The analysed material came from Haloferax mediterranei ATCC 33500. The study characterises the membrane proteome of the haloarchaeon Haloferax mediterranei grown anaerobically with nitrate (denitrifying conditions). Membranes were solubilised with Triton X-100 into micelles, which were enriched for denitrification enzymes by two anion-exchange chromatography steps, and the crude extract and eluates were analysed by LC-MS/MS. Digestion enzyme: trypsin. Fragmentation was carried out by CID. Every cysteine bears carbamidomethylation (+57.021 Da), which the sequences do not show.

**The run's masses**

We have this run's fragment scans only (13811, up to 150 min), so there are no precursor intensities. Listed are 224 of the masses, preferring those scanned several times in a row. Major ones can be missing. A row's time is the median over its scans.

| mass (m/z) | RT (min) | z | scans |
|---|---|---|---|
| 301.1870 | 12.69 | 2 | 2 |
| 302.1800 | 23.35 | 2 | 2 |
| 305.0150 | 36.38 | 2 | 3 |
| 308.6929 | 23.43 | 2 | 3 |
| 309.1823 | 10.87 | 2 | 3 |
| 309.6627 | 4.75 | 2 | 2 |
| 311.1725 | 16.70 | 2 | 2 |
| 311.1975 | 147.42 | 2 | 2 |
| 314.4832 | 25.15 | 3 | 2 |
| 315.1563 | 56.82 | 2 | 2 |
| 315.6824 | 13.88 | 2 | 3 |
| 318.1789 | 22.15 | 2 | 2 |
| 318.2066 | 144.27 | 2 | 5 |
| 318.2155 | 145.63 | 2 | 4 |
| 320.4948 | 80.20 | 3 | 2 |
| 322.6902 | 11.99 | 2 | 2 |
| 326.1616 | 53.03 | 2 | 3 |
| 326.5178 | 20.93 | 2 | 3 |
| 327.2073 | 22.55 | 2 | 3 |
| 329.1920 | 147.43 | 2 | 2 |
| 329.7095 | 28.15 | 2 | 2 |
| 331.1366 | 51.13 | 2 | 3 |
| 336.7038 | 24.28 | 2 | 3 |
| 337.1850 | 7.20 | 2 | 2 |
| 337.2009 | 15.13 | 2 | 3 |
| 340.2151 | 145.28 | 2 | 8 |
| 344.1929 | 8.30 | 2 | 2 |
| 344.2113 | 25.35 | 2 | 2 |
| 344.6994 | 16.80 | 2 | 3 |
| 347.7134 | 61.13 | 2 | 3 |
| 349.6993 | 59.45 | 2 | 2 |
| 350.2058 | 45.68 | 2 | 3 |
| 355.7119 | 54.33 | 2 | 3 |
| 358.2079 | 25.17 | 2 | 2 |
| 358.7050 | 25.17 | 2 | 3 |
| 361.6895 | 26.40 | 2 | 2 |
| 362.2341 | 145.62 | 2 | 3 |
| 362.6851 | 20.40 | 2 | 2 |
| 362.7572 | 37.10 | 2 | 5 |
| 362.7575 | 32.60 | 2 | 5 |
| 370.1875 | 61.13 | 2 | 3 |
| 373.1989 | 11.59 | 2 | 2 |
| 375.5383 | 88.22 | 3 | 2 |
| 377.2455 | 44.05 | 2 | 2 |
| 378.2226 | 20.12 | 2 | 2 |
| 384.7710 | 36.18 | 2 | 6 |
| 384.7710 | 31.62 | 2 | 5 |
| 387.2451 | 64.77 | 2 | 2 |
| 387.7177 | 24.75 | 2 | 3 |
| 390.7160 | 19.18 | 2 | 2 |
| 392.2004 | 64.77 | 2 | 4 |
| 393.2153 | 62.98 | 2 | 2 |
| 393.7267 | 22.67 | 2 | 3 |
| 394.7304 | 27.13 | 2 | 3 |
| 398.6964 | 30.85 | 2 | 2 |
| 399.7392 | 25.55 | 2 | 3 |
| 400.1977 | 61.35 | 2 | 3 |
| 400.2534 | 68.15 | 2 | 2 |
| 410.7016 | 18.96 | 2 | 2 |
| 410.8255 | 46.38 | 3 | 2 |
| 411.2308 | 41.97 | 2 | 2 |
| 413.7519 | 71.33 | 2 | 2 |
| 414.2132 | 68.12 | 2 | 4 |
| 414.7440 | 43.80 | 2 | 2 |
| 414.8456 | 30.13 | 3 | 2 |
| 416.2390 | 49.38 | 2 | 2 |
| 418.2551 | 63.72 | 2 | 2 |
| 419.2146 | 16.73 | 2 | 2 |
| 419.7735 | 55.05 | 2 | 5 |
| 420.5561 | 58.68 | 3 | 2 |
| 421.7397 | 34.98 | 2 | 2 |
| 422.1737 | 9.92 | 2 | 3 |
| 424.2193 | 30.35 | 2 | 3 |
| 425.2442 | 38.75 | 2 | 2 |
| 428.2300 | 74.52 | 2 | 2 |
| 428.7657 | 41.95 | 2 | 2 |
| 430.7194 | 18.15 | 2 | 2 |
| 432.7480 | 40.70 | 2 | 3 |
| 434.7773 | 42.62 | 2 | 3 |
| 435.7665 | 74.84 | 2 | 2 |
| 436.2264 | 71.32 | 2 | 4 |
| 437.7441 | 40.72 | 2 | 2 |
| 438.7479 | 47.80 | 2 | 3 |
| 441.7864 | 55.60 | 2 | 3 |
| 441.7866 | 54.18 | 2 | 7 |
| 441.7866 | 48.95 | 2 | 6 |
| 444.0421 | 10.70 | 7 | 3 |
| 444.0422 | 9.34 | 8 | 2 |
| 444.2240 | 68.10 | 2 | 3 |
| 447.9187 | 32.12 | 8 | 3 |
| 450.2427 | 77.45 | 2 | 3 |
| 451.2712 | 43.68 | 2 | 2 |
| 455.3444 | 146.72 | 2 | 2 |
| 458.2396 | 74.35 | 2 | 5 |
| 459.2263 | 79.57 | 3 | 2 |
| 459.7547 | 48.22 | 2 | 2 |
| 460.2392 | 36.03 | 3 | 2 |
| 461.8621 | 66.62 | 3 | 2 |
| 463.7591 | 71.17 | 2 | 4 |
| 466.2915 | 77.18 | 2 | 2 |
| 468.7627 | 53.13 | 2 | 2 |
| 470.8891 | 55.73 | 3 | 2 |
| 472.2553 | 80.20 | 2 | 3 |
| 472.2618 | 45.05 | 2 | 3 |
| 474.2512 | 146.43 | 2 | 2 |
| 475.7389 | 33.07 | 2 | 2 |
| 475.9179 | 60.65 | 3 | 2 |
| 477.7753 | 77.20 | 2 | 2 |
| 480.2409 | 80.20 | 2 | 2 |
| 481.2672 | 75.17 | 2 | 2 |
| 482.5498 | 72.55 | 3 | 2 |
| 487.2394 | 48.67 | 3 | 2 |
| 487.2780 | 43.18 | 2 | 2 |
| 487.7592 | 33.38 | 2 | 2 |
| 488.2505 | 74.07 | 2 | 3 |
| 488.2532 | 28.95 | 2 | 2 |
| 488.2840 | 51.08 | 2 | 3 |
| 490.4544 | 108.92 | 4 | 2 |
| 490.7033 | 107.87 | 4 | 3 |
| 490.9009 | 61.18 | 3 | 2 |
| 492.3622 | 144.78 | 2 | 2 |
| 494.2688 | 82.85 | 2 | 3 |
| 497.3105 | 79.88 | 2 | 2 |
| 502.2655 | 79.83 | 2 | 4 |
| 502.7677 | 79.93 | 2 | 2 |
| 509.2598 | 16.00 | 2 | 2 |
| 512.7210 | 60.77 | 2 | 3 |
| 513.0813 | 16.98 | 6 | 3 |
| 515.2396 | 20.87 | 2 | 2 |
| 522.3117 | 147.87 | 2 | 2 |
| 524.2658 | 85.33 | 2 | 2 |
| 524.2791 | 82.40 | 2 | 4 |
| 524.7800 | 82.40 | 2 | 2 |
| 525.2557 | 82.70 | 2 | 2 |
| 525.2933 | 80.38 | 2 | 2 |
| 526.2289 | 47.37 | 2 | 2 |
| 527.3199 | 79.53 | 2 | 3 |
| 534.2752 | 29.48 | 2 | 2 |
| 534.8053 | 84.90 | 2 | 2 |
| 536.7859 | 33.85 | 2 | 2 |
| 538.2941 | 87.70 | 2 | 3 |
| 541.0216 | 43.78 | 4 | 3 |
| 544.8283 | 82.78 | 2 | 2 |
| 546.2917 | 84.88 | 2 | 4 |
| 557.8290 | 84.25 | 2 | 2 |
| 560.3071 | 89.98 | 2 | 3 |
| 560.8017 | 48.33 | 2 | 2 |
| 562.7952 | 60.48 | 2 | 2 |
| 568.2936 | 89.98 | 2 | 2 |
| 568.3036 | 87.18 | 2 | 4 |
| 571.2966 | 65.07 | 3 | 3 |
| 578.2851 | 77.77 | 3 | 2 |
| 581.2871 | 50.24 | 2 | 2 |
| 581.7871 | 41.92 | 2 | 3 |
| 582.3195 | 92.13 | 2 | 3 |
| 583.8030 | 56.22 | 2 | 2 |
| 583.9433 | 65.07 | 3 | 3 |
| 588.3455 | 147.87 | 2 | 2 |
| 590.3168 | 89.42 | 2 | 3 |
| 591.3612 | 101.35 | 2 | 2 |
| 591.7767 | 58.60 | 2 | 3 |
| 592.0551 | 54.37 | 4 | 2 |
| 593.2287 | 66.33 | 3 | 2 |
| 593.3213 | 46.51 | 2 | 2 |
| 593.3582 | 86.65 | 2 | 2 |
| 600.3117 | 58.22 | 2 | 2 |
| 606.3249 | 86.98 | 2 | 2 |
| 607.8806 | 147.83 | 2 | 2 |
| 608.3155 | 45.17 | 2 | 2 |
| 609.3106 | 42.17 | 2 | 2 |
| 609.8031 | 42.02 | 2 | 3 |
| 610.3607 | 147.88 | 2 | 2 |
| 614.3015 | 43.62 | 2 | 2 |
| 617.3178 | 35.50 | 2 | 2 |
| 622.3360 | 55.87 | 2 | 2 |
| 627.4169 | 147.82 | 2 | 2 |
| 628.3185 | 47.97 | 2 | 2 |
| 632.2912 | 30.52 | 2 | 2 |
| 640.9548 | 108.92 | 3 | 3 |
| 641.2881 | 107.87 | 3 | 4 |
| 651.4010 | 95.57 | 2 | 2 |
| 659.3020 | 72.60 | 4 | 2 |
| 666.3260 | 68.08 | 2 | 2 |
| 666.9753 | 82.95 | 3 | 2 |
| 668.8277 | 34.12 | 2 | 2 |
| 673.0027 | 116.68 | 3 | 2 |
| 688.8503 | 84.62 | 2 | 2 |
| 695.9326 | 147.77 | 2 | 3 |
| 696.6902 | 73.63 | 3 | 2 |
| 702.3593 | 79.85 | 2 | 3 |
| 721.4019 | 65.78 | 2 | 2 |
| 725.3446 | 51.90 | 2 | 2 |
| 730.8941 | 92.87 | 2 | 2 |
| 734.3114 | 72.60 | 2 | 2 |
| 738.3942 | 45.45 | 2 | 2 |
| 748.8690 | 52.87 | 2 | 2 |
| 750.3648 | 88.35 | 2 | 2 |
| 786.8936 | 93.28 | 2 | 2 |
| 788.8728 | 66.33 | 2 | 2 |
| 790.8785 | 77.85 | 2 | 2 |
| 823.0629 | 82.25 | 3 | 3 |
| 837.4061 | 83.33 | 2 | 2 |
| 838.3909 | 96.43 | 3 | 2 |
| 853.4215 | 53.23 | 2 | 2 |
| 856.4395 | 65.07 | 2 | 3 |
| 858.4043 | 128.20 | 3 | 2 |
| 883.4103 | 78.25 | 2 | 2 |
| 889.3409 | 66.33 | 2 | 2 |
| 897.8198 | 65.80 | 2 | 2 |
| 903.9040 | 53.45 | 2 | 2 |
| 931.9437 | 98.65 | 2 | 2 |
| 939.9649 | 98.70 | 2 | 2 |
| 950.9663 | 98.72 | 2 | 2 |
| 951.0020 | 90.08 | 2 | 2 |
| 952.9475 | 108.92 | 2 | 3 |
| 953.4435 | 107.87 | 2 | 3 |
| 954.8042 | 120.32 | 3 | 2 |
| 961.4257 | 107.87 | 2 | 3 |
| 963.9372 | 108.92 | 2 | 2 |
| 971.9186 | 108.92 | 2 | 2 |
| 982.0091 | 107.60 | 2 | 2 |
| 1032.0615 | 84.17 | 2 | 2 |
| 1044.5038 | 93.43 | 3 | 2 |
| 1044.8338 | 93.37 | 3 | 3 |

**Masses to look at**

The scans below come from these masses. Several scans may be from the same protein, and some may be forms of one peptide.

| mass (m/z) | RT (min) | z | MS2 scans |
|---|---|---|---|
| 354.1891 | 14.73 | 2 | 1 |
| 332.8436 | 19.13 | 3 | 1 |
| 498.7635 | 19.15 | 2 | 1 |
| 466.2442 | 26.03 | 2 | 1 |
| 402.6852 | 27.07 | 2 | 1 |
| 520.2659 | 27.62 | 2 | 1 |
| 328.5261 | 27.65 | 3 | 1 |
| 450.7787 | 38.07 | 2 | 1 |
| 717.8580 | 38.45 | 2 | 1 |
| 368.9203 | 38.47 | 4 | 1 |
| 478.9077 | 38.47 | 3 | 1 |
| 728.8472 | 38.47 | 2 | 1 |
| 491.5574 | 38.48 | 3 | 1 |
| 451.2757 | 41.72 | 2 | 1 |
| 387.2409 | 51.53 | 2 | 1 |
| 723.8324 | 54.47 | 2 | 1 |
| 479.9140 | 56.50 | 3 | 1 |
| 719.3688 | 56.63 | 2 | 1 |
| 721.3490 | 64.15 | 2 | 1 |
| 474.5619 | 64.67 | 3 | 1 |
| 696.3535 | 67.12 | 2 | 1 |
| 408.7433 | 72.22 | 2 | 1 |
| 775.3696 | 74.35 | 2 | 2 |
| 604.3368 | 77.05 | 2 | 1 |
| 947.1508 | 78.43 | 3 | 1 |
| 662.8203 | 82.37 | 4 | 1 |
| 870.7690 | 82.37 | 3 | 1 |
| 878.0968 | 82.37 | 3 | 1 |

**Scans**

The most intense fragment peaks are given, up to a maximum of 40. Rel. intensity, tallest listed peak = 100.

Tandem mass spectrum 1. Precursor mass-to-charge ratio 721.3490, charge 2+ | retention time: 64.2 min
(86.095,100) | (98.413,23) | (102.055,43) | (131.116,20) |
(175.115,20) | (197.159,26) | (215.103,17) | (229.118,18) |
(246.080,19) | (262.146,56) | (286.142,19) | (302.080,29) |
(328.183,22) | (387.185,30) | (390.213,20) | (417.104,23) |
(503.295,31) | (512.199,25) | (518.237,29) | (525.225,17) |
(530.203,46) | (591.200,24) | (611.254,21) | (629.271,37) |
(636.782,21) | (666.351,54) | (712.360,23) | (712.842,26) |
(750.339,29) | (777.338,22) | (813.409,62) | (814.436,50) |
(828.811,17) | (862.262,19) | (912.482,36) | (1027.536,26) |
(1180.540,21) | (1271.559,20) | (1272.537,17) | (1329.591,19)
Assigned peaks: {"175.115": "y1 +R", "262.146": "y2 +S", "390.213": "y3 +Q", "503.295": "y4 +L", "666.351": "y5 +Y", "813.409": "y6 +F", "912.482": "y7 +V", "1027.536": "y8 +D", "1271.559": "y10 +DE", "286.142": "b3 +IGD", "530.203": "b5 +ED", "629.271": "b6 +V", "1180.540": "b10", "512.199": "b5-H2O", "611.254": "b6-H2O", "712.360": "precursor-H2O^2", "712.842": "precursor-NH3^2", "86.095": "imm L/I", "102.055": "imm E"}
Interpretation: IGDEDVFYLQSR (0.99)
Protein: ABC-type transport system involved in Fe-S cluster assembly, permease protein I (sufB, I3R2U0)

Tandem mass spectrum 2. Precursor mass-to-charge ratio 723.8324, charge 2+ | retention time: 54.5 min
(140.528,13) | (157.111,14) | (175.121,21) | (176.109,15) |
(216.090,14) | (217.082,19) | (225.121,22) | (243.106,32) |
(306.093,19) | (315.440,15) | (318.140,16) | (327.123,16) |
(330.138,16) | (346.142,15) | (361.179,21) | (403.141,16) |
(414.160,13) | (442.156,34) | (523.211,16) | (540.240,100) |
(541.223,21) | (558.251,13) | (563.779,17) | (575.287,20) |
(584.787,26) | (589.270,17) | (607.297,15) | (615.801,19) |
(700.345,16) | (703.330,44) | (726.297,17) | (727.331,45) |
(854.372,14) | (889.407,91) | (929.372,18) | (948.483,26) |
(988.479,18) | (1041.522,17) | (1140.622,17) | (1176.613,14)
Assigned peaks: {"175.121": "y1 +R", "361.179": "y3 +AD", "575.287": "y5 +DV", "703.330": "y6 +Q", "889.407": "y7 +W", "988.479": "y8 +V", "615.801": "y11^2 +GAN", "217.082": "b2 +ES", "558.251": "b6", "442.156": "b5-NH3", "540.240": "b6-H2O", "541.223": "b6-NH3", "854.372": "b8-H2O", "330.138": "int. SGAN"}
Interpretation: ESGANVWQDVADR (0.99)
Protein: Large ribosomal subunit protein eL18 (rpl18A, I3R8A5)

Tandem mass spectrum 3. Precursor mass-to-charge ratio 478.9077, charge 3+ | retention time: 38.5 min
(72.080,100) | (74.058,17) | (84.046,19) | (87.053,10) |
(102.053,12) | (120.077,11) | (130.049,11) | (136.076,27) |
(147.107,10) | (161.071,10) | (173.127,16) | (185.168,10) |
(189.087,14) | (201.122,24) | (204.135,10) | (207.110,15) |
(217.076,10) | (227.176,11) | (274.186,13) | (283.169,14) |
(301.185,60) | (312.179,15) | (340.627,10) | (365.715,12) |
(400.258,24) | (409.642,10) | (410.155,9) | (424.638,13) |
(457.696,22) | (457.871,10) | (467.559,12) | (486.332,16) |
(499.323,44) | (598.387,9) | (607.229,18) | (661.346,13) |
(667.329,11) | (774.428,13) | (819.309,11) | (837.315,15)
Assigned peaks: {"74.058": "y1^2 +K", "204.135": "y2 +G", "301.185": "y3 +P", "400.258": "y4 +V", "499.323": "y5 +V", "598.387": "y6 +V", "607.229": "b5", "837.315": "b7 +ET", "819.309": "b7-H2O", "207.110": "a2", "173.127": "int. TV-CO", "201.122": "int. TV", "72.080": "imm V", "102.053": "imm E", "136.076": "imm Y"}
Interpretation: YAQEDETVVVPGK (0.99)
Protein: Large ribosomal subunit protein eL18 (rpl18A, I3R8A5)

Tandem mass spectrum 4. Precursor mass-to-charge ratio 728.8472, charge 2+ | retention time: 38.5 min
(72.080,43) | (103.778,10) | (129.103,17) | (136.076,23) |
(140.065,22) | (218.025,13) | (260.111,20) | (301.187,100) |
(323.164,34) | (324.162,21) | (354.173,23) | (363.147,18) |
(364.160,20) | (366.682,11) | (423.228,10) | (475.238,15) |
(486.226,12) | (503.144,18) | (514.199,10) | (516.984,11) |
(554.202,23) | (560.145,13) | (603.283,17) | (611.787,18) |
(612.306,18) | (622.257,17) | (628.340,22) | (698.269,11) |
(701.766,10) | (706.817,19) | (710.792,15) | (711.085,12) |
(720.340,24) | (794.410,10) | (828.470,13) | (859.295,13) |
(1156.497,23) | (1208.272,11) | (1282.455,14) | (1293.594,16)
Assigned peaks: {"828.470": "y8", "611.787": "y11^2 +QE(+21.98)D", "859.295": "b7", "1156.497": "b10 +VVV", "603.283": "y11-NH3^2", "72.080": "imm V", "136.076": "imm Y"}
Interpretation: YAQEDETVVVPGK, carrying a sodium ion in place of a proton (+21.982 Da) at an undetermined site (0.40)
Protein: Large ribosomal subunit protein eL18 (rpl18A, I3R8A5), if the peptide is right

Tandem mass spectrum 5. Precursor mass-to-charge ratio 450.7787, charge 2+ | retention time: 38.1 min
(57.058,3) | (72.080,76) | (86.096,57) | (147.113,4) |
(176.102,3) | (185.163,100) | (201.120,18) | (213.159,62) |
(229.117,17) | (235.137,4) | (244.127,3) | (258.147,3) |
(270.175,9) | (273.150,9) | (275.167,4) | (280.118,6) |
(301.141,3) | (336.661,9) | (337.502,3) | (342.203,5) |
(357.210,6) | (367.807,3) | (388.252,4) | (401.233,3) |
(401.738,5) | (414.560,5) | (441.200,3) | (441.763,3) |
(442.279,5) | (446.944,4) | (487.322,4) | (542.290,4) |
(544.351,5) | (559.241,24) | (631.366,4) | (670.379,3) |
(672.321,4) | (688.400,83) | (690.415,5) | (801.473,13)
Assigned peaks: {"147.113": "y1 +K", "275.167": "y2 +Q", "388.252": "y3 +L", "487.322": "y4 +V", "544.351": "y5 +G", "631.366": "y6 +S", "688.400": "y7 +G", "801.473": "y8 +L", "213.159": "b2 +VL", "270.175": "b3 +G", "357.210": "b4 +S", "258.147": "y2-NH3", "670.379": "y7-H2O", "185.163": "a2", "441.763": "precursor-H2O^2", "244.127": "int. SGV", "72.080": "imm V", "86.096": "imm L/I"}
Interpretation: VLGSGVLQK (0.99)
Protein: Large ribosomal subunit protein eL18 (rpl18A, I3R8A5)

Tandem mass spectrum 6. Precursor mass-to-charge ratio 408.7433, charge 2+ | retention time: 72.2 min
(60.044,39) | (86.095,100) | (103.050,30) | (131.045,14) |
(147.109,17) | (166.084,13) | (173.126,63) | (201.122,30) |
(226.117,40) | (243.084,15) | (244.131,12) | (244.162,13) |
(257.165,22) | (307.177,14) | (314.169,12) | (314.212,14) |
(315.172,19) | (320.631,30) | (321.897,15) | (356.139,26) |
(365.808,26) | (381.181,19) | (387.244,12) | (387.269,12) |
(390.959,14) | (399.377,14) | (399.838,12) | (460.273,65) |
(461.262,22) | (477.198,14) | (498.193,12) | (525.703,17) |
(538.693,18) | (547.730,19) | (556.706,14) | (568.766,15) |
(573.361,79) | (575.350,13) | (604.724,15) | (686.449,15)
Assigned peaks: {"460.273": "y4", "573.361": "y5 +I", "686.449": "y6 +L", "131.045": "b1 +(+43.01)-S", "244.131": "b2 +L", "226.117": "b2-H2O", "103.050": "a1", "60.044": "imm S", "86.095": "imm L/I"}
Interpretation: (+43.01)-SLIAELK (0.85)
Protein: Large ribosomal subunit protein eL18 (rpl18A, I3R8A5)

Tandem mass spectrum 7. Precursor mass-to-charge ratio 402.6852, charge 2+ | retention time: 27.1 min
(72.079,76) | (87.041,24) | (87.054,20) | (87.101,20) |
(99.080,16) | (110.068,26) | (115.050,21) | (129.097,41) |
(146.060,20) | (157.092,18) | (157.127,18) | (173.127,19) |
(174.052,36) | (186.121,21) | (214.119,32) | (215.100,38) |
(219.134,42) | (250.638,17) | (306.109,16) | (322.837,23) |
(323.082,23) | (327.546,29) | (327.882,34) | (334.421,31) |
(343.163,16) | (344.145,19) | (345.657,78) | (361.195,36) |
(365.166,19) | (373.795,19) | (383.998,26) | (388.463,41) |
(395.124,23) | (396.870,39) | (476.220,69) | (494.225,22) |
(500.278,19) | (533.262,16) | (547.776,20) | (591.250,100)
Assigned peaks: {"361.195": "y2 +WR", "476.220": "y3 +D", "591.250": "y4 +D", "345.657": "y5^2 +V", "115.050": "b2 +GG", "214.119": "b3 +V", "365.166": "y6-H2O^2", "87.054": "a2", "186.121": "a3", "72.079": "imm V"}
Interpretation: GGVDDWR (0.95)
Protein: ABC-type transport system involved in Fe-S cluster assembly, permease protein I (sufB, I3R2U0)

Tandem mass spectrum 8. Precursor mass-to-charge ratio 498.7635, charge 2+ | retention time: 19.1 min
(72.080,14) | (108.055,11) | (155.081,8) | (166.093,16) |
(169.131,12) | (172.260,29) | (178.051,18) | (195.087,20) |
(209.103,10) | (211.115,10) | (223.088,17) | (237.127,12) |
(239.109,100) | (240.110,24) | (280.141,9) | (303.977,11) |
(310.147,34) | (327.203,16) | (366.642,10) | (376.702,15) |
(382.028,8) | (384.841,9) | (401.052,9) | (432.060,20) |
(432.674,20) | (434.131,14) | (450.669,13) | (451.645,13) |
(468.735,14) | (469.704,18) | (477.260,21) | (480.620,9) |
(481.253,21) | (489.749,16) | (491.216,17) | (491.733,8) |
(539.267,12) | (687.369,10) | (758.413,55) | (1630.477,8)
Assigned peaks: {"687.369": "y6", "758.413": "y7 +A", "239.109": "b2 +TH", "310.147": "b3 +A", "211.115": "a2", "327.203": "int. VNL", "72.080": "imm V"}
Interpretation: THAEVNLGR (0.85)
Protein: Large ribosomal subunit protein eL18 (rpl18A, I3R8A5)

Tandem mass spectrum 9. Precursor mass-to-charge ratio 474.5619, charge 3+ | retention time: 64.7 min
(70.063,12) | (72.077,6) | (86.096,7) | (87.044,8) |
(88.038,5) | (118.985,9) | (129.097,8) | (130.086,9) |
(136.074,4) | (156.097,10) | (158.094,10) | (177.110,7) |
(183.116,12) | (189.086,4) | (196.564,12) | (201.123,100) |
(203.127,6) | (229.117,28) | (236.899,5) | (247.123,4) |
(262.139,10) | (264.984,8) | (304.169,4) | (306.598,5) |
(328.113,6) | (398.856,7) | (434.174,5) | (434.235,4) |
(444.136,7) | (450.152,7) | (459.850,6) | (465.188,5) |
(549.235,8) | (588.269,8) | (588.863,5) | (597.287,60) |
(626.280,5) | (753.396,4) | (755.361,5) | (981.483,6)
Assigned peaks: {"262.139": "y2 +DK", "981.483": "y8", "597.287": "y10^2 +PD", "229.117": "b2 +DL", "130.086": "y1-NH3", "247.123": "y4-NH3^2", "88.038": "a1", "201.123": "a2", "328.113": "int. PDD", "70.063": "imm P", "86.096": "imm L/I"}
Interpretation: DLPDDIKDTFDK (0.80)
Protein: ABC-type transport system involved in Fe-S cluster assembly, permease protein I (sufB, I3R2U0), if the peptide is right

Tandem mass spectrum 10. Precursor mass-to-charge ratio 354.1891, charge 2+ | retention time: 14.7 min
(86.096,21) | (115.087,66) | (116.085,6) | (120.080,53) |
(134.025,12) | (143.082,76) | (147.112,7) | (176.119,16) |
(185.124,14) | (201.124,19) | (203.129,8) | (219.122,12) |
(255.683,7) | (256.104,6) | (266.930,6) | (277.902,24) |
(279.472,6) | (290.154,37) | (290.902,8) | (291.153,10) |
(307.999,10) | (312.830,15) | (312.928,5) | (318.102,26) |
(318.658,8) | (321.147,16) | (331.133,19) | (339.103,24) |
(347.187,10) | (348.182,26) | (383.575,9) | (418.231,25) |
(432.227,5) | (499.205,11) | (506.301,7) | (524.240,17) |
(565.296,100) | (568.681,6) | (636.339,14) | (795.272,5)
Assigned peaks: {"147.112": "y1 +K", "347.187": "y3 +AE", "418.231": "y4 +A", "565.296": "y5 +F", "636.339": "y6 +A", "143.082": "b2 +AA", "290.154": "b3 +F", "432.227": "b5 +AA", "115.087": "a2", "120.080": "imm F"}
Interpretation: AAFAAEK (0.99)
Protein: ABC-type transport system involved in Fe-S cluster assembly, permease protein I (sufB, I3R2U0)

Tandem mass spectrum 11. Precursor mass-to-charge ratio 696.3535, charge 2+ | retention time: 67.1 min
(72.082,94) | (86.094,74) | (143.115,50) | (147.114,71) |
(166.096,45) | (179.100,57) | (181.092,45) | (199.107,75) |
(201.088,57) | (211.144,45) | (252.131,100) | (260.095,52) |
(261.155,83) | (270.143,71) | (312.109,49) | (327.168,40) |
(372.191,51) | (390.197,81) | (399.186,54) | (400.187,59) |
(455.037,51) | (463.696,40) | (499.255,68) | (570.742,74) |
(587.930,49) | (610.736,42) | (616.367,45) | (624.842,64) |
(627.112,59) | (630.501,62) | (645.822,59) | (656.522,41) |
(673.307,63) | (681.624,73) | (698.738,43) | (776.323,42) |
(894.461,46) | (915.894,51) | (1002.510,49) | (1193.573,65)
Assigned peaks: {"147.114": "y1 +K", "261.155": "y2 +N", "390.197": "y3 +E", "616.367": "y5 +LI", "894.461": "y7 +YD", "645.822": "y11^2", "199.107": "b2 +TP", "270.143": "b3 +A", "399.186": "b4 +E", "1002.510": "b9", "372.191": "y3-H2O", "252.131": "b3-H2O", "201.088": "int. AE", "72.082": "imm V", "86.094": "imm L/I"}
Interpretation: TPAEVYDLIENK (0.99)
Protein: DUF3892 domain-containing protein (E6P09_12740, A0A4P8PDS2)

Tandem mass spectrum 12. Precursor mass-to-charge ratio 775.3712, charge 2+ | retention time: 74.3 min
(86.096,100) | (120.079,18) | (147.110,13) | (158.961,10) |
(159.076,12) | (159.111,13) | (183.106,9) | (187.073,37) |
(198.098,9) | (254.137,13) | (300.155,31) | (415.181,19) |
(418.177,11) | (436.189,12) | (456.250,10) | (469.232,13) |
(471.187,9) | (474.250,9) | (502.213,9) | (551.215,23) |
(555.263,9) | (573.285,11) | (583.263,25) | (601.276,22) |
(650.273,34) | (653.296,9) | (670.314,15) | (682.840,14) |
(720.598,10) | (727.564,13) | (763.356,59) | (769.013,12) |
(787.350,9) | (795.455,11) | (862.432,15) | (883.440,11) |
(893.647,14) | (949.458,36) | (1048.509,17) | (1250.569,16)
Assigned peaks: {"436.189": "y3 +ECK", "551.215": "y4 +D", "650.273": "y5 +V", "763.356": "y6 +L", "862.432": "y7 +V", "949.458": "y8 +S", "1250.569": "y11 +DSV", "187.073": "b2 +DA", "300.155": "b3 +L", "415.181": "b4 +D", "502.213": "b5 +S", "601.276": "b6 +V", "418.177": "y3-H2O", "583.263": "b6-H2O", "670.314": "b7-H2O", "159.076": "a2", "573.285": "a6", "86.096": "imm L/I"}
Interpretation: DALDSVSVLVDECK (0.99)
Protein: DNA polymerase sliding clamp (dnaN, I3R107)

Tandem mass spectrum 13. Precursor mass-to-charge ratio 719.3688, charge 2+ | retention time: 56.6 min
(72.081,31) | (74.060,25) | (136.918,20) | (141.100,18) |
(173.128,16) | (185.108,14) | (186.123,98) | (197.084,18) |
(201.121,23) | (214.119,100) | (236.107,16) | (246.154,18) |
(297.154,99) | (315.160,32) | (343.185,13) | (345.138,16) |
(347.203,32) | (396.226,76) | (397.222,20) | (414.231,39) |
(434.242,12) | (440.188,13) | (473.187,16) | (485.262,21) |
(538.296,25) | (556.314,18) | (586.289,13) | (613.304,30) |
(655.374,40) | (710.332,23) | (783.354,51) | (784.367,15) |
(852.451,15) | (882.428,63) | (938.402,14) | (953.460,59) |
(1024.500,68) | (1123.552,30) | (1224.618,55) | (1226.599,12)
Assigned peaks: {"246.154": "y2 +AR", "347.203": "y3 +T", "434.242": "y4 +S", "783.354": "y7 +DFS", "882.428": "y8 +V", "953.460": "y9 +A", "1024.500": "y10 +A", "1123.552": "y11 +V", "1224.618": "y12 +T", "214.119": "b2 +NV", "315.160": "b3 +T", "414.231": "b4 +V", "485.262": "b5 +A", "556.314": "b6 +A", "655.374": "b7 +V", "297.154": "b3-H2O", "396.226": "b4-H2O", "538.296": "b6-H2O", "186.123": "a2", "173.128": "int. VT-CO", "201.121": "int. VT", "72.081": "imm V", "74.060": "imm T"}
Interpretation: NVTVAAVDFSSTAR (0.99)
Protein: Large ribosomal subunit protein eL18 (rpl18A, I3R8A5)

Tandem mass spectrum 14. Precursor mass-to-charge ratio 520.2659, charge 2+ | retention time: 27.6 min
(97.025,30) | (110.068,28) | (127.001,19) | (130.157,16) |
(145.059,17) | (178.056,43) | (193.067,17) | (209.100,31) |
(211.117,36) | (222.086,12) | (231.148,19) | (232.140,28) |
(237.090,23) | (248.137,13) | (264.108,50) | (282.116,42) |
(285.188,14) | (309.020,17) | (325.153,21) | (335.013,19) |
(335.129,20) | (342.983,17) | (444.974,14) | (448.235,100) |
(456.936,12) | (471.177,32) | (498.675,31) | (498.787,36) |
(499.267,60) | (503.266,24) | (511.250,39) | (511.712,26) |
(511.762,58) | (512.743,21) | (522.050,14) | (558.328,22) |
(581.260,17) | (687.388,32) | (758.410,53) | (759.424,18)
Assigned peaks: {"232.140": "y2 +GR", "558.328": "y5 +VNL", "758.410": "y7 +AE", "448.235": "y8^2 +H", "145.059": "b1 +(+43.01)-T", "282.116": "b2 +H", "581.260": "b5 +AEV", "264.108": "b2-H2O", "325.153": "a3", "511.250": "precursor-H2O^2", "110.068": "imm H"}
Interpretation: (+43.01)-THAEVNLGR (0.85)
Protein: Large ribosomal subunit protein eL18 (rpl18A, I3R8A5)

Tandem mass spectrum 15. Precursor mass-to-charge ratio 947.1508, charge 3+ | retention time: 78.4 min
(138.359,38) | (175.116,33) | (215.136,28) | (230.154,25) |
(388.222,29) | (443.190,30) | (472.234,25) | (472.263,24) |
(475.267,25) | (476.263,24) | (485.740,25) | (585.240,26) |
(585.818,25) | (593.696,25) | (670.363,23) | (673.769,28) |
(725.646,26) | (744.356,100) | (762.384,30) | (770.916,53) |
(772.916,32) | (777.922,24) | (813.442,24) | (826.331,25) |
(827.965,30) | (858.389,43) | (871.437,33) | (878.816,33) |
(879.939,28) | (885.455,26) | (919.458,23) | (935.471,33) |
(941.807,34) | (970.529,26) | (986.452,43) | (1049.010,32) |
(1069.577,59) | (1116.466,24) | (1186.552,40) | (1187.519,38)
Assigned peaks: {"175.116": "y1 +R", "475.267": "y4 +SNV", "744.356": "y7 +PDG", "986.452": "y9 +QN", "1186.552": "y11 +AE", "935.471": "y17^2", "230.154": "b2 +TK", "871.437": "b8", "970.529": "b9 +V", "1069.577": "b10 +V", "585.818": "b11^2 +T", "770.916": "b14^2 +LEQ", "443.190": "int. AEQN"}
Interpretation: TKIEQVGDVVTLEQLAEQNPDGSNVR (0.90)
Protein: Large ribosomal subunit protein eL18 (rpl18A, I3R8A5)

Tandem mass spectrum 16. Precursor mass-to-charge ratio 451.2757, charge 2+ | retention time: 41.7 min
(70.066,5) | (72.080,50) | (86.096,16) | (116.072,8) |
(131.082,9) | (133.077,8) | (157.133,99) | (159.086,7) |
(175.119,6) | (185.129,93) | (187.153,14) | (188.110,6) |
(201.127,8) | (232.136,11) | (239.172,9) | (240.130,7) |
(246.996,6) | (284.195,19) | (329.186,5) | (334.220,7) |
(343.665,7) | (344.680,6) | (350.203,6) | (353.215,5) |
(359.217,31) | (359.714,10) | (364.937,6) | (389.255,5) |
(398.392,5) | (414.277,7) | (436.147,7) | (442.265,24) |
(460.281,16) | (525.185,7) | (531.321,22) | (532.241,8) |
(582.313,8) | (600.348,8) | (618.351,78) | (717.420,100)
Assigned peaks: {"175.119": "y1 +R", "389.255": "y3 +TL", "460.281": "y4 +A", "531.321": "y5 +A", "618.351": "y6 +S", "717.420": "y7 +V", "359.217": "y7^2", "185.129": "b2 +AI", "284.195": "b3 +V", "442.265": "b5 +SA", "600.348": "y6-H2O", "353.215": "b4-H2O", "157.133": "a2", "72.080": "imm V", "86.096": "imm L/I"}
Interpretation: AIVSAATLR (0.99)
Protein: DNA polymerase sliding clamp (dnaN, I3R107)

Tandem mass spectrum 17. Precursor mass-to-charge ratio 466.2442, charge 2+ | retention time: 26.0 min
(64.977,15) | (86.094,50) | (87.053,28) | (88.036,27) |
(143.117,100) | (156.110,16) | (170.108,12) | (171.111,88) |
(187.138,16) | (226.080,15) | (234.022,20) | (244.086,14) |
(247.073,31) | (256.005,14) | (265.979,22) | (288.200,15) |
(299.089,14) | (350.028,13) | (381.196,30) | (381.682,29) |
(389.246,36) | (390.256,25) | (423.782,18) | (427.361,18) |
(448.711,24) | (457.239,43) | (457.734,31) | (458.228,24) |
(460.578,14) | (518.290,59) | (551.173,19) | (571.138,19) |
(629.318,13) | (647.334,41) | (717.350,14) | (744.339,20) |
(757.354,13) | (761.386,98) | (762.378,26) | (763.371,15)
Assigned peaks: {"288.200": "y2 +IR", "389.246": "y3 +T", "518.290": "y4 +E", "647.334": "y5 +E", "761.386": "y6 +N", "381.196": "y6^2", "171.111": "b2 +GL", "757.354": "b7", "629.318": "y5-H2O", "744.339": "y6-NH3", "143.117": "a2", "457.239": "precursor-H2O^2", "457.734": "precursor-NH3^2", "86.094": "imm L/I"}
Interpretation: GLNEETIR (0.99)
Protein: ABC-type transport system involved in Fe-S cluster assembly, permease protein I (sufB, I3R2U0)

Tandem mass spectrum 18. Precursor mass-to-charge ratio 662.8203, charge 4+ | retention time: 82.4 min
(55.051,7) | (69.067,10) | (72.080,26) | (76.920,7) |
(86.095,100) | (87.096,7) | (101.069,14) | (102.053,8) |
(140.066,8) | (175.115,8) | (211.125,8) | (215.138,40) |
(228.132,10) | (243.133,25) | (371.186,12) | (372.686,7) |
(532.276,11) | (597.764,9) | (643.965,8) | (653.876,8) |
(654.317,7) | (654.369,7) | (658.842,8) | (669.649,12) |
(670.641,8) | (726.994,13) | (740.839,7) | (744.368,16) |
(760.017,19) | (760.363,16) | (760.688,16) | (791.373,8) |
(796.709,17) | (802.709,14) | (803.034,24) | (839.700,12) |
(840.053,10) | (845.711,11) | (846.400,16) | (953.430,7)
Assigned peaks: {"532.276": "y5", "744.368": "y7 +PD", "372.686": "y7^2", "243.133": "b2 +IE", "371.186": "b3 +Q", "215.138": "a2", "228.132": "int. QV", "72.080": "imm V", "86.095": "imm L/I"}
Interpretation: IEQVGDVVTLEQLAEQNPDGSNVR with a potassium ion in place of a proton (+37.956 Da); the site is not settled (0.40)
Protein: Large ribosomal subunit protein eL18 (rpl18A, I3R8A5), if the peptide is right

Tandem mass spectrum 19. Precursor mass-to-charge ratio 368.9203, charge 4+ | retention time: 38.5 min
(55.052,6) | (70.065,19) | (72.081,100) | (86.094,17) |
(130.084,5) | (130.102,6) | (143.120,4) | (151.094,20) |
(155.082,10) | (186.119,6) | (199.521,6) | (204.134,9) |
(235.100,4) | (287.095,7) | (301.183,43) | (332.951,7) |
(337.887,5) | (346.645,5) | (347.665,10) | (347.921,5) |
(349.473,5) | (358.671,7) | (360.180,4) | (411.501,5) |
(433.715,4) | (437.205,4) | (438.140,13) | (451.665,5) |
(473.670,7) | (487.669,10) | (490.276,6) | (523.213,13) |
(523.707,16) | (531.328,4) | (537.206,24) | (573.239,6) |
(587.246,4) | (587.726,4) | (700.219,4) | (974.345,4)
Assigned peaks: {"204.134": "y2 +GK", "301.183": "y3 +P", "433.715": "y8^2", "974.345": "b8", "130.084": "y1-NH3", "155.082": "int. PG", "70.065": "imm P", "72.081": "imm V"}
Interpretation: YAQEDETVVVPGK + a calcium ion in place of two protons (+37.947 Da) (site open) (0.30)
Protein: Large ribosomal subunit protein eL18 (rpl18A, I3R8A5), if the peptide is right

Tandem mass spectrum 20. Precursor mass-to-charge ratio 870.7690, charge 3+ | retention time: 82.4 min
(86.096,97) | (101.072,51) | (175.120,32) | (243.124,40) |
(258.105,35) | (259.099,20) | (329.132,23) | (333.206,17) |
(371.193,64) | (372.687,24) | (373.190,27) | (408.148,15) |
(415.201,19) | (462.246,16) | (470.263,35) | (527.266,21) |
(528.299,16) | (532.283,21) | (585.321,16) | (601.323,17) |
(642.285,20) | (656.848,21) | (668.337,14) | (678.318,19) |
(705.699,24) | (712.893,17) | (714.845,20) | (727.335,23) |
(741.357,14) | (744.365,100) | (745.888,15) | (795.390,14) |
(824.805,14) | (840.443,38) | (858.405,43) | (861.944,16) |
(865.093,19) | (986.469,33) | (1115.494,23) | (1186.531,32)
Relative to scan 15, the neutral mass is about 229.15 Da lighter. Shared peaks include that scan's y1, y7, y9 and y11. Shifted by that mass: that scan's b10 to 840.443 (b8 here).
Assigned peaks: {"175.120": "y1 +R", "532.283": "y5", "744.365": "y7 +PD", "372.687": "y7^2", "858.405": "y8 +N", "986.469": "y9 +Q", "1115.494": "y10 +E", "1186.531": "y11 +A", "371.193": "b3 +IEQ", "470.263": "b4 +V", "840.443": "b8", "727.335": "y7-NH3", "865.093": "precursor-NH3^3", "86.096": "imm L/I", "101.072": "imm Q"}
Interpretation: IEQVGDVVTLEQLAEQNPDGSNVR (0.90)
Protein: Large ribosomal subunit protein eL18 (rpl18A, I3R8A5)

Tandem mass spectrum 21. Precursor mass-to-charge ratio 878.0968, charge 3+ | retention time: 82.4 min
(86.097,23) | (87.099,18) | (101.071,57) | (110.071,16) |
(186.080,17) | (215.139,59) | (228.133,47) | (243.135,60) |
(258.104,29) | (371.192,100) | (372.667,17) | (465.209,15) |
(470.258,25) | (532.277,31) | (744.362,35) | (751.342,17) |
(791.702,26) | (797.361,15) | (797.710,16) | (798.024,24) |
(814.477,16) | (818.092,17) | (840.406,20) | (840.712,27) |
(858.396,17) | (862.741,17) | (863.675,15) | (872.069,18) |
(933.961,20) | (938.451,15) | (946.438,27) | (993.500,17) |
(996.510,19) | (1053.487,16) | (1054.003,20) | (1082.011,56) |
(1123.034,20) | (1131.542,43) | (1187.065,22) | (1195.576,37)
Assigned peaks: {"532.277": "y5", "744.362": "y7 +PD", "858.396": "y8 +N", "946.438": "y17^2", "1053.487": "y19^2 +DV", "1082.011": "y20^2 +G", "1131.542": "y21^2 +V", "1195.576": "y22^2 +Q", "243.135": "b2 +IE", "371.192": "b3 +Q", "470.258": "b4 +V", "840.406": "y8-H2O", "1123.034": "y21-NH3^2", "1187.065": "y22-NH3^2", "215.139": "a2", "228.133": "int. QV", "86.097": "imm L/I", "101.071": "imm Q"}
Interpretation: IEQVGDVVTLEQLAEQNPDGSNVR with a sodium ion in place of a proton (+21.982 Da) (unlocalised) (0.40)
Protein: Large ribosomal subunit protein eL18 (rpl18A, I3R8A5), if the peptide is right

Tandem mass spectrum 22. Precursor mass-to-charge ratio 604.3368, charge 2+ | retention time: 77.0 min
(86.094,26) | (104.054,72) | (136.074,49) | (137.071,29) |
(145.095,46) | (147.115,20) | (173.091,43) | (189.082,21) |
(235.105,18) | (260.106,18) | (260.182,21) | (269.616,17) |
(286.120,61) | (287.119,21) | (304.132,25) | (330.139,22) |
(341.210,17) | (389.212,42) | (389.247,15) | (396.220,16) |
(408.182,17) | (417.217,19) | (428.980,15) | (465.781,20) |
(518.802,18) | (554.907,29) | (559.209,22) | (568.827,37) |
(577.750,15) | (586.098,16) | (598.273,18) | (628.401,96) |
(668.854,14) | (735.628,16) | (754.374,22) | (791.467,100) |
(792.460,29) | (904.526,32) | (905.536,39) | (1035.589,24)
Assigned peaks: {"147.115": "y1 +K", "628.401": "y6", "791.467": "y7 +Y", "1035.589": "y9 +ML", "568.827": "y10^2 +T", "173.091": "b2 +AT", "304.132": "b3 +M", "417.217": "b4 +L", "286.120": "b3-H2O", "145.095": "a2", "86.094": "imm L/I", "104.054": "imm M", "136.074": "imm Y"}
Interpretation: ATMLYPASILK (0.70)
Protein: ABC-type transport system involved in Fe-S cluster assembly, permease protein I (sufB, I3R2U0), if the peptide is right

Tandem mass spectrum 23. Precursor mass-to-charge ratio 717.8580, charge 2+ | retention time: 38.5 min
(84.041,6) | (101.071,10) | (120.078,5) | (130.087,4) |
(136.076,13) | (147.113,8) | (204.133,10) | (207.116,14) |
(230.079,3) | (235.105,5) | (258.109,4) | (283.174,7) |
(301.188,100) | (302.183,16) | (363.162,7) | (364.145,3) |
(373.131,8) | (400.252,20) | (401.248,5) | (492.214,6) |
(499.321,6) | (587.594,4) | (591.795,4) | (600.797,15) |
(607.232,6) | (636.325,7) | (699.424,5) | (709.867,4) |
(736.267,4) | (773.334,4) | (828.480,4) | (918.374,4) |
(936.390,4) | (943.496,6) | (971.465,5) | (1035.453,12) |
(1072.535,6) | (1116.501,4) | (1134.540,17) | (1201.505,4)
The same neutral mass as scan 3, in a different charge state and at about the same time. Shared peaks include that scan's b5, y2, y3, y4 and y5.
Assigned peaks: {"147.113": "y1 +K", "204.133": "y2 +G", "301.188": "y3 +P", "400.252": "y4 +V", "499.321": "y5 +V", "699.424": "y7 +TV", "828.480": "y8 +E", "943.496": "y9 +D", "1072.535": "y10 +E", "600.797": "y11^2 +Q", "636.325": "y12^2 +A", "235.105": "b2 +YA", "363.162": "b3 +Q", "492.214": "b4 +E", "607.232": "b5 +D", "736.267": "b6 +E", "936.390": "b8 +TV", "1035.453": "b9 +V", "1134.540": "b10 +V", "130.087": "y1-NH3", "283.174": "y3-H2O", "591.795": "y11-H2O^2", "918.374": "b8-H2O", "1116.501": "b10-H2O", "207.116": "a2", "373.131": "int. QED", "101.071": "imm Q", "136.076": "imm Y"}
Interpretation: YAQEDETVVVPGK (0.99)
Protein: Large ribosomal subunit protein eL18 (rpl18A, I3R8A5)

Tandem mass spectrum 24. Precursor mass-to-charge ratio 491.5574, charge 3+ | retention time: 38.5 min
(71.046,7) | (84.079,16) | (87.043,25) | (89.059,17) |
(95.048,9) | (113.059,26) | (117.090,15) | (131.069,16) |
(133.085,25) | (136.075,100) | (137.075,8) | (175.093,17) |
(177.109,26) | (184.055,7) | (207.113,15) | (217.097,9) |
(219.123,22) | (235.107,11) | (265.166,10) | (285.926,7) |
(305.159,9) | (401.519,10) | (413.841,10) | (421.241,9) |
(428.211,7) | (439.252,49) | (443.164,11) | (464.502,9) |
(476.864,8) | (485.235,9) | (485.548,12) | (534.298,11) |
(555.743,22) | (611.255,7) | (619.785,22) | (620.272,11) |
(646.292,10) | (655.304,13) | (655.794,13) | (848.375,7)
Assigned peaks: none made
Interpretation: unknown

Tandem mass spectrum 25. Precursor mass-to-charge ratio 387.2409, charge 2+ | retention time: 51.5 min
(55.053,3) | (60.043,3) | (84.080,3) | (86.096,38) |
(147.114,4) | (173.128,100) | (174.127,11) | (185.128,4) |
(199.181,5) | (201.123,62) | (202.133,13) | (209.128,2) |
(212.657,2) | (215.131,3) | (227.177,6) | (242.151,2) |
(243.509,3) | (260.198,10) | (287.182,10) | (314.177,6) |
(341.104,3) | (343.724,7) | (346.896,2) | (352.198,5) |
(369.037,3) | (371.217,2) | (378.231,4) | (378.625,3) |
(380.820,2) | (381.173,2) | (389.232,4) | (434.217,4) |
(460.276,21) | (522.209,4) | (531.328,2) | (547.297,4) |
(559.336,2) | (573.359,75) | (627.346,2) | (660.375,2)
Relative to scan 6, this peptide measures about 43.00 Da lighter. Shared peaks include that scan's y4 and y5. Moved by the same mass: that scan's b2 to 201.123.
Assigned peaks: {"147.114": "y1 +K", "260.198": "y2 +L", "389.232": "y3 +E", "460.276": "y4 +A", "573.359": "y5 +I", "287.182": "y5^2", "343.724": "y6^2 +L", "201.123": "b2 +SL", "60.043": "a1", "173.128": "a2", "378.231": "precursor-H2O^2", "185.128": "int. IA", "199.181": "int. LI-CO", "227.177": "int. LI", "84.080": "imm K-NH3", "86.096": "imm L/I"}
Interpretation: SLIAELK (0.99)
Protein: Large ribosomal subunit protein eL18 (rpl18A, I3R8A5)

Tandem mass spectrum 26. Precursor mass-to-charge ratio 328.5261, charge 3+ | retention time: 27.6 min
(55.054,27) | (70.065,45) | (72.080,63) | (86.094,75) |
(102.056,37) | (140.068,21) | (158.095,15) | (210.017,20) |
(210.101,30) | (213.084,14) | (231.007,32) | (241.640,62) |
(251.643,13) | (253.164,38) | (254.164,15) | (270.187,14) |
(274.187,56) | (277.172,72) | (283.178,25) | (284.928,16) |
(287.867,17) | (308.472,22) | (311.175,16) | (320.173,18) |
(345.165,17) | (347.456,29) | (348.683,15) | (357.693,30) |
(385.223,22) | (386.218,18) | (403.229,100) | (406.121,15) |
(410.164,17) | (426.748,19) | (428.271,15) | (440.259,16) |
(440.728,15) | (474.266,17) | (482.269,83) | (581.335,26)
Assigned peaks: {"274.187": "y2 +VR", "403.229": "y3 +E", "357.693": "y6^2 +PDV", "270.187": "b2 +IR", "482.269": "b4 +PD", "241.640": "b4^2", "581.335": "b5 +V", "158.095": "y1-NH3", "385.223": "y3-H2O", "348.683": "y6-H2O^2", "253.164": "b2-NH3", "70.065": "imm P", "72.080": "imm V", "86.094": "imm L/I", "102.056": "imm E"}
Interpretation: IRPDVEVR (0.85)
Protein: ABC-type transport system involved in Fe-S cluster assembly, permease protein I (sufB, I3R2U0)

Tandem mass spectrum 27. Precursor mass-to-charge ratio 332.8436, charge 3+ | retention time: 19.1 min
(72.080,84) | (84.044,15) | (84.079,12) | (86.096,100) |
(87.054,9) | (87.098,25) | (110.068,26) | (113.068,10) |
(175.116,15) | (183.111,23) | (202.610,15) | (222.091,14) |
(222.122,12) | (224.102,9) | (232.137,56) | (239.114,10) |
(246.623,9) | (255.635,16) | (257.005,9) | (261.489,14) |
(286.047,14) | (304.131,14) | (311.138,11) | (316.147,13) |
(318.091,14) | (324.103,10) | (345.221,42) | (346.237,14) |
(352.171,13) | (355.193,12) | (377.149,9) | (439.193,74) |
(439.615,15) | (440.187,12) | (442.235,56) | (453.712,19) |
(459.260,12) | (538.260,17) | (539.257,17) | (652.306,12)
Against scan 14, the neutral mass is about 43.01 Da lighter. The peaks in common include scan 14's y2. Shifted by that mass: that scan's b2 to 239.114, b5 to 538.260.
Assigned peaks: {"175.116": "y1 +R", "232.137": "y2 +G", "345.221": "y3 +L", "459.260": "y4 +N", "239.114": "b2 +TH", "439.193": "b4 +AE", "538.260": "b5 +V", "652.306": "b6 +N", "442.235": "y4-NH3", "72.080": "imm V", "84.044": "imm E-H2O", "86.096": "imm L/I", "87.054": "imm N", "110.068": "imm H"}
Interpretation: THAEVNLGR (0.98)
Protein: Large ribosomal subunit protein eL18 (rpl18A, I3R8A5)

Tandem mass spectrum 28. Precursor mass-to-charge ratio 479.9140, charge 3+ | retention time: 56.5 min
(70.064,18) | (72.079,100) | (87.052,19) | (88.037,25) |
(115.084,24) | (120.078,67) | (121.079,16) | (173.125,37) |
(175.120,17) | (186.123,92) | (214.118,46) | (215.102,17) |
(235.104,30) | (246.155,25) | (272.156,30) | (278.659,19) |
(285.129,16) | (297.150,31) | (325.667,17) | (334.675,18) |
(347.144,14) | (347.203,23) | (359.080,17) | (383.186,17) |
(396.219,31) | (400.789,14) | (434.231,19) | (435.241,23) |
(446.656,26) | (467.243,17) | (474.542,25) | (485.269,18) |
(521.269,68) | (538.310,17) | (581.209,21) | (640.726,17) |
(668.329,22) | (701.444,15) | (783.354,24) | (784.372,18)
Same neutral mass as scan 13, in a different charge state and at about the same time. The peaks in common include scan 13's b2, b5, y2, y3, y4 and y7.
Assigned peaks: {"175.120": "y1 +R", "246.155": "y2 +A", "347.203": "y3 +T", "434.231": "y4 +S", "521.269": "y5 +S", "668.329": "y6 +F", "334.675": "y6^2", "783.354": "y7 +D", "214.118": "b2 +NV", "485.269": "b5 +TVA", "325.667": "y6-H2O^2", "383.186": "y7-H2O^2", "297.150": "b3-H2O", "396.219": "b4-H2O", "186.123": "a2", "215.102": "int. VD", "72.079": "imm V"}
Interpretation: NVTVAAVDFSSTAR (0.99)
Protein: Large ribosomal subunit protein eL18 (rpl18A, I3R8A5)

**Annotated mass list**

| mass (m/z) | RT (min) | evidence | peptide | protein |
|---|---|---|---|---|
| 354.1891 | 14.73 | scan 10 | AAFAAEK | sufB |
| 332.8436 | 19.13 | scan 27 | THAEVNLGR | rpl18A |
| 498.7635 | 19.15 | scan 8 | THAEVNLGR | rpl18A |
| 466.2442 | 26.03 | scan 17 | GLNEETIR | sufB |
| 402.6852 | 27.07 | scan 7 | GGVDDWR | sufB |
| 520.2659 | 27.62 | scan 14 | (+43.01)-THAEVNLGR | rpl18A |
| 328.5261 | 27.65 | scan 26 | IRPDVEVR | sufB |
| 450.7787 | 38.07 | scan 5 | VLGSGVLQK | rpl18A |
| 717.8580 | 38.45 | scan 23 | YAQEDETVVVPGK | rpl18A |
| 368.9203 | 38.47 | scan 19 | YAQEDETVVVPGK with a calcium ion in place of two protons (+37.947 Da) (unlocalised) (only a guess) | rpl18A, if the peptide is right |
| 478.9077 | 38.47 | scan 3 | YAQEDETVVVPGK | rpl18A |
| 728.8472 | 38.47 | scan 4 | YAQEDETVVVPGK, carrying a sodium ion in place of a proton (+21.982 Da) at an undetermined site (only a guess) | rpl18A, if the peptide is right |
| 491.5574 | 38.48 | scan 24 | not assigned | - |
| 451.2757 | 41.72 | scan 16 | AIVSAATLR | dnaN |
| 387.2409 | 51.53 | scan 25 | SLIAELK | rpl18A |
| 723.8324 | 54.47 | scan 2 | ESGANVWQDVADR | rpl18A |
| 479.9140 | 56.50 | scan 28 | NVTVAAVDFSSTAR | rpl18A |
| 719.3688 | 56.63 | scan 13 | NVTVAAVDFSSTAR | rpl18A |
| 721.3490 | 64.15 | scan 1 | IGDEDVFYLQSR | sufB |
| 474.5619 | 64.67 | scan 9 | DLPDDIKDTFDK (uncertain) | sufB, if the peptide is right |
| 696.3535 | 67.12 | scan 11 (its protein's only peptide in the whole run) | TPAEVYDLIENK | DUF3892 domain-containing protein (A0A4P8PDS2) (rests on one peptide) |
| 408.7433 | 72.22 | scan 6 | (+43.01)-SLIAELK | rpl18A |
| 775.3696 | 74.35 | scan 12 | DALDSVSVLVDECK | dnaN |
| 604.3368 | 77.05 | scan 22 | ATMLYPASILK (uncertain) | sufB, if the peptide is right |
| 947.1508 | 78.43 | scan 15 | TKIEQVGDVVTLEQLAEQNPDGSNVR | rpl18A |
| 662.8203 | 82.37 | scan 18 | IEQVGDVVTLEQLAEQNPDGSNVR with a potassium ion in place of a proton (+37.956 Da); the site is not settled (only a guess) | rpl18A, if the peptide is right |
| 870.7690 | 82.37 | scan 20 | IEQVGDVVTLEQLAEQNPDGSNVR | rpl18A |
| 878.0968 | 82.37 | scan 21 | IEQVGDVVTLEQLAEQNPDGSNVR, carrying a sodium ion in place of a proton (+21.982 Da) at an undetermined site (only a guess) | rpl18A, if the peptide is right |

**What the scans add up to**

- Scans 1, 7, 10, 17 and 26: 5 peptides of ABC-type transport system involved in Fe-S cluster assembly, permease protein I (sufB, I3R2U0). These scans cover residues 25-39, 89-103 and 421-432 of its 476 residues. Scans 9 and 22 may belong here too.
- Scans 2, 3, 5, 6, 8, 13, 14, 15, 20, 23, 25, 27 and 28: 8 peptides of Large ribosomal subunit protein eL18 (rpl18A, I3R8A5). These scans cover residues 10-16, 21-33, 40-48 and 52-113 of its 116 residues. Scans 4, 18, 19 and 21 may belong here too.
- Scans 12 and 16: 2 peptides of DNA polymerase sliding clamp (dnaN, I3R107). These scans cover residues 4-26 of its 247 residues.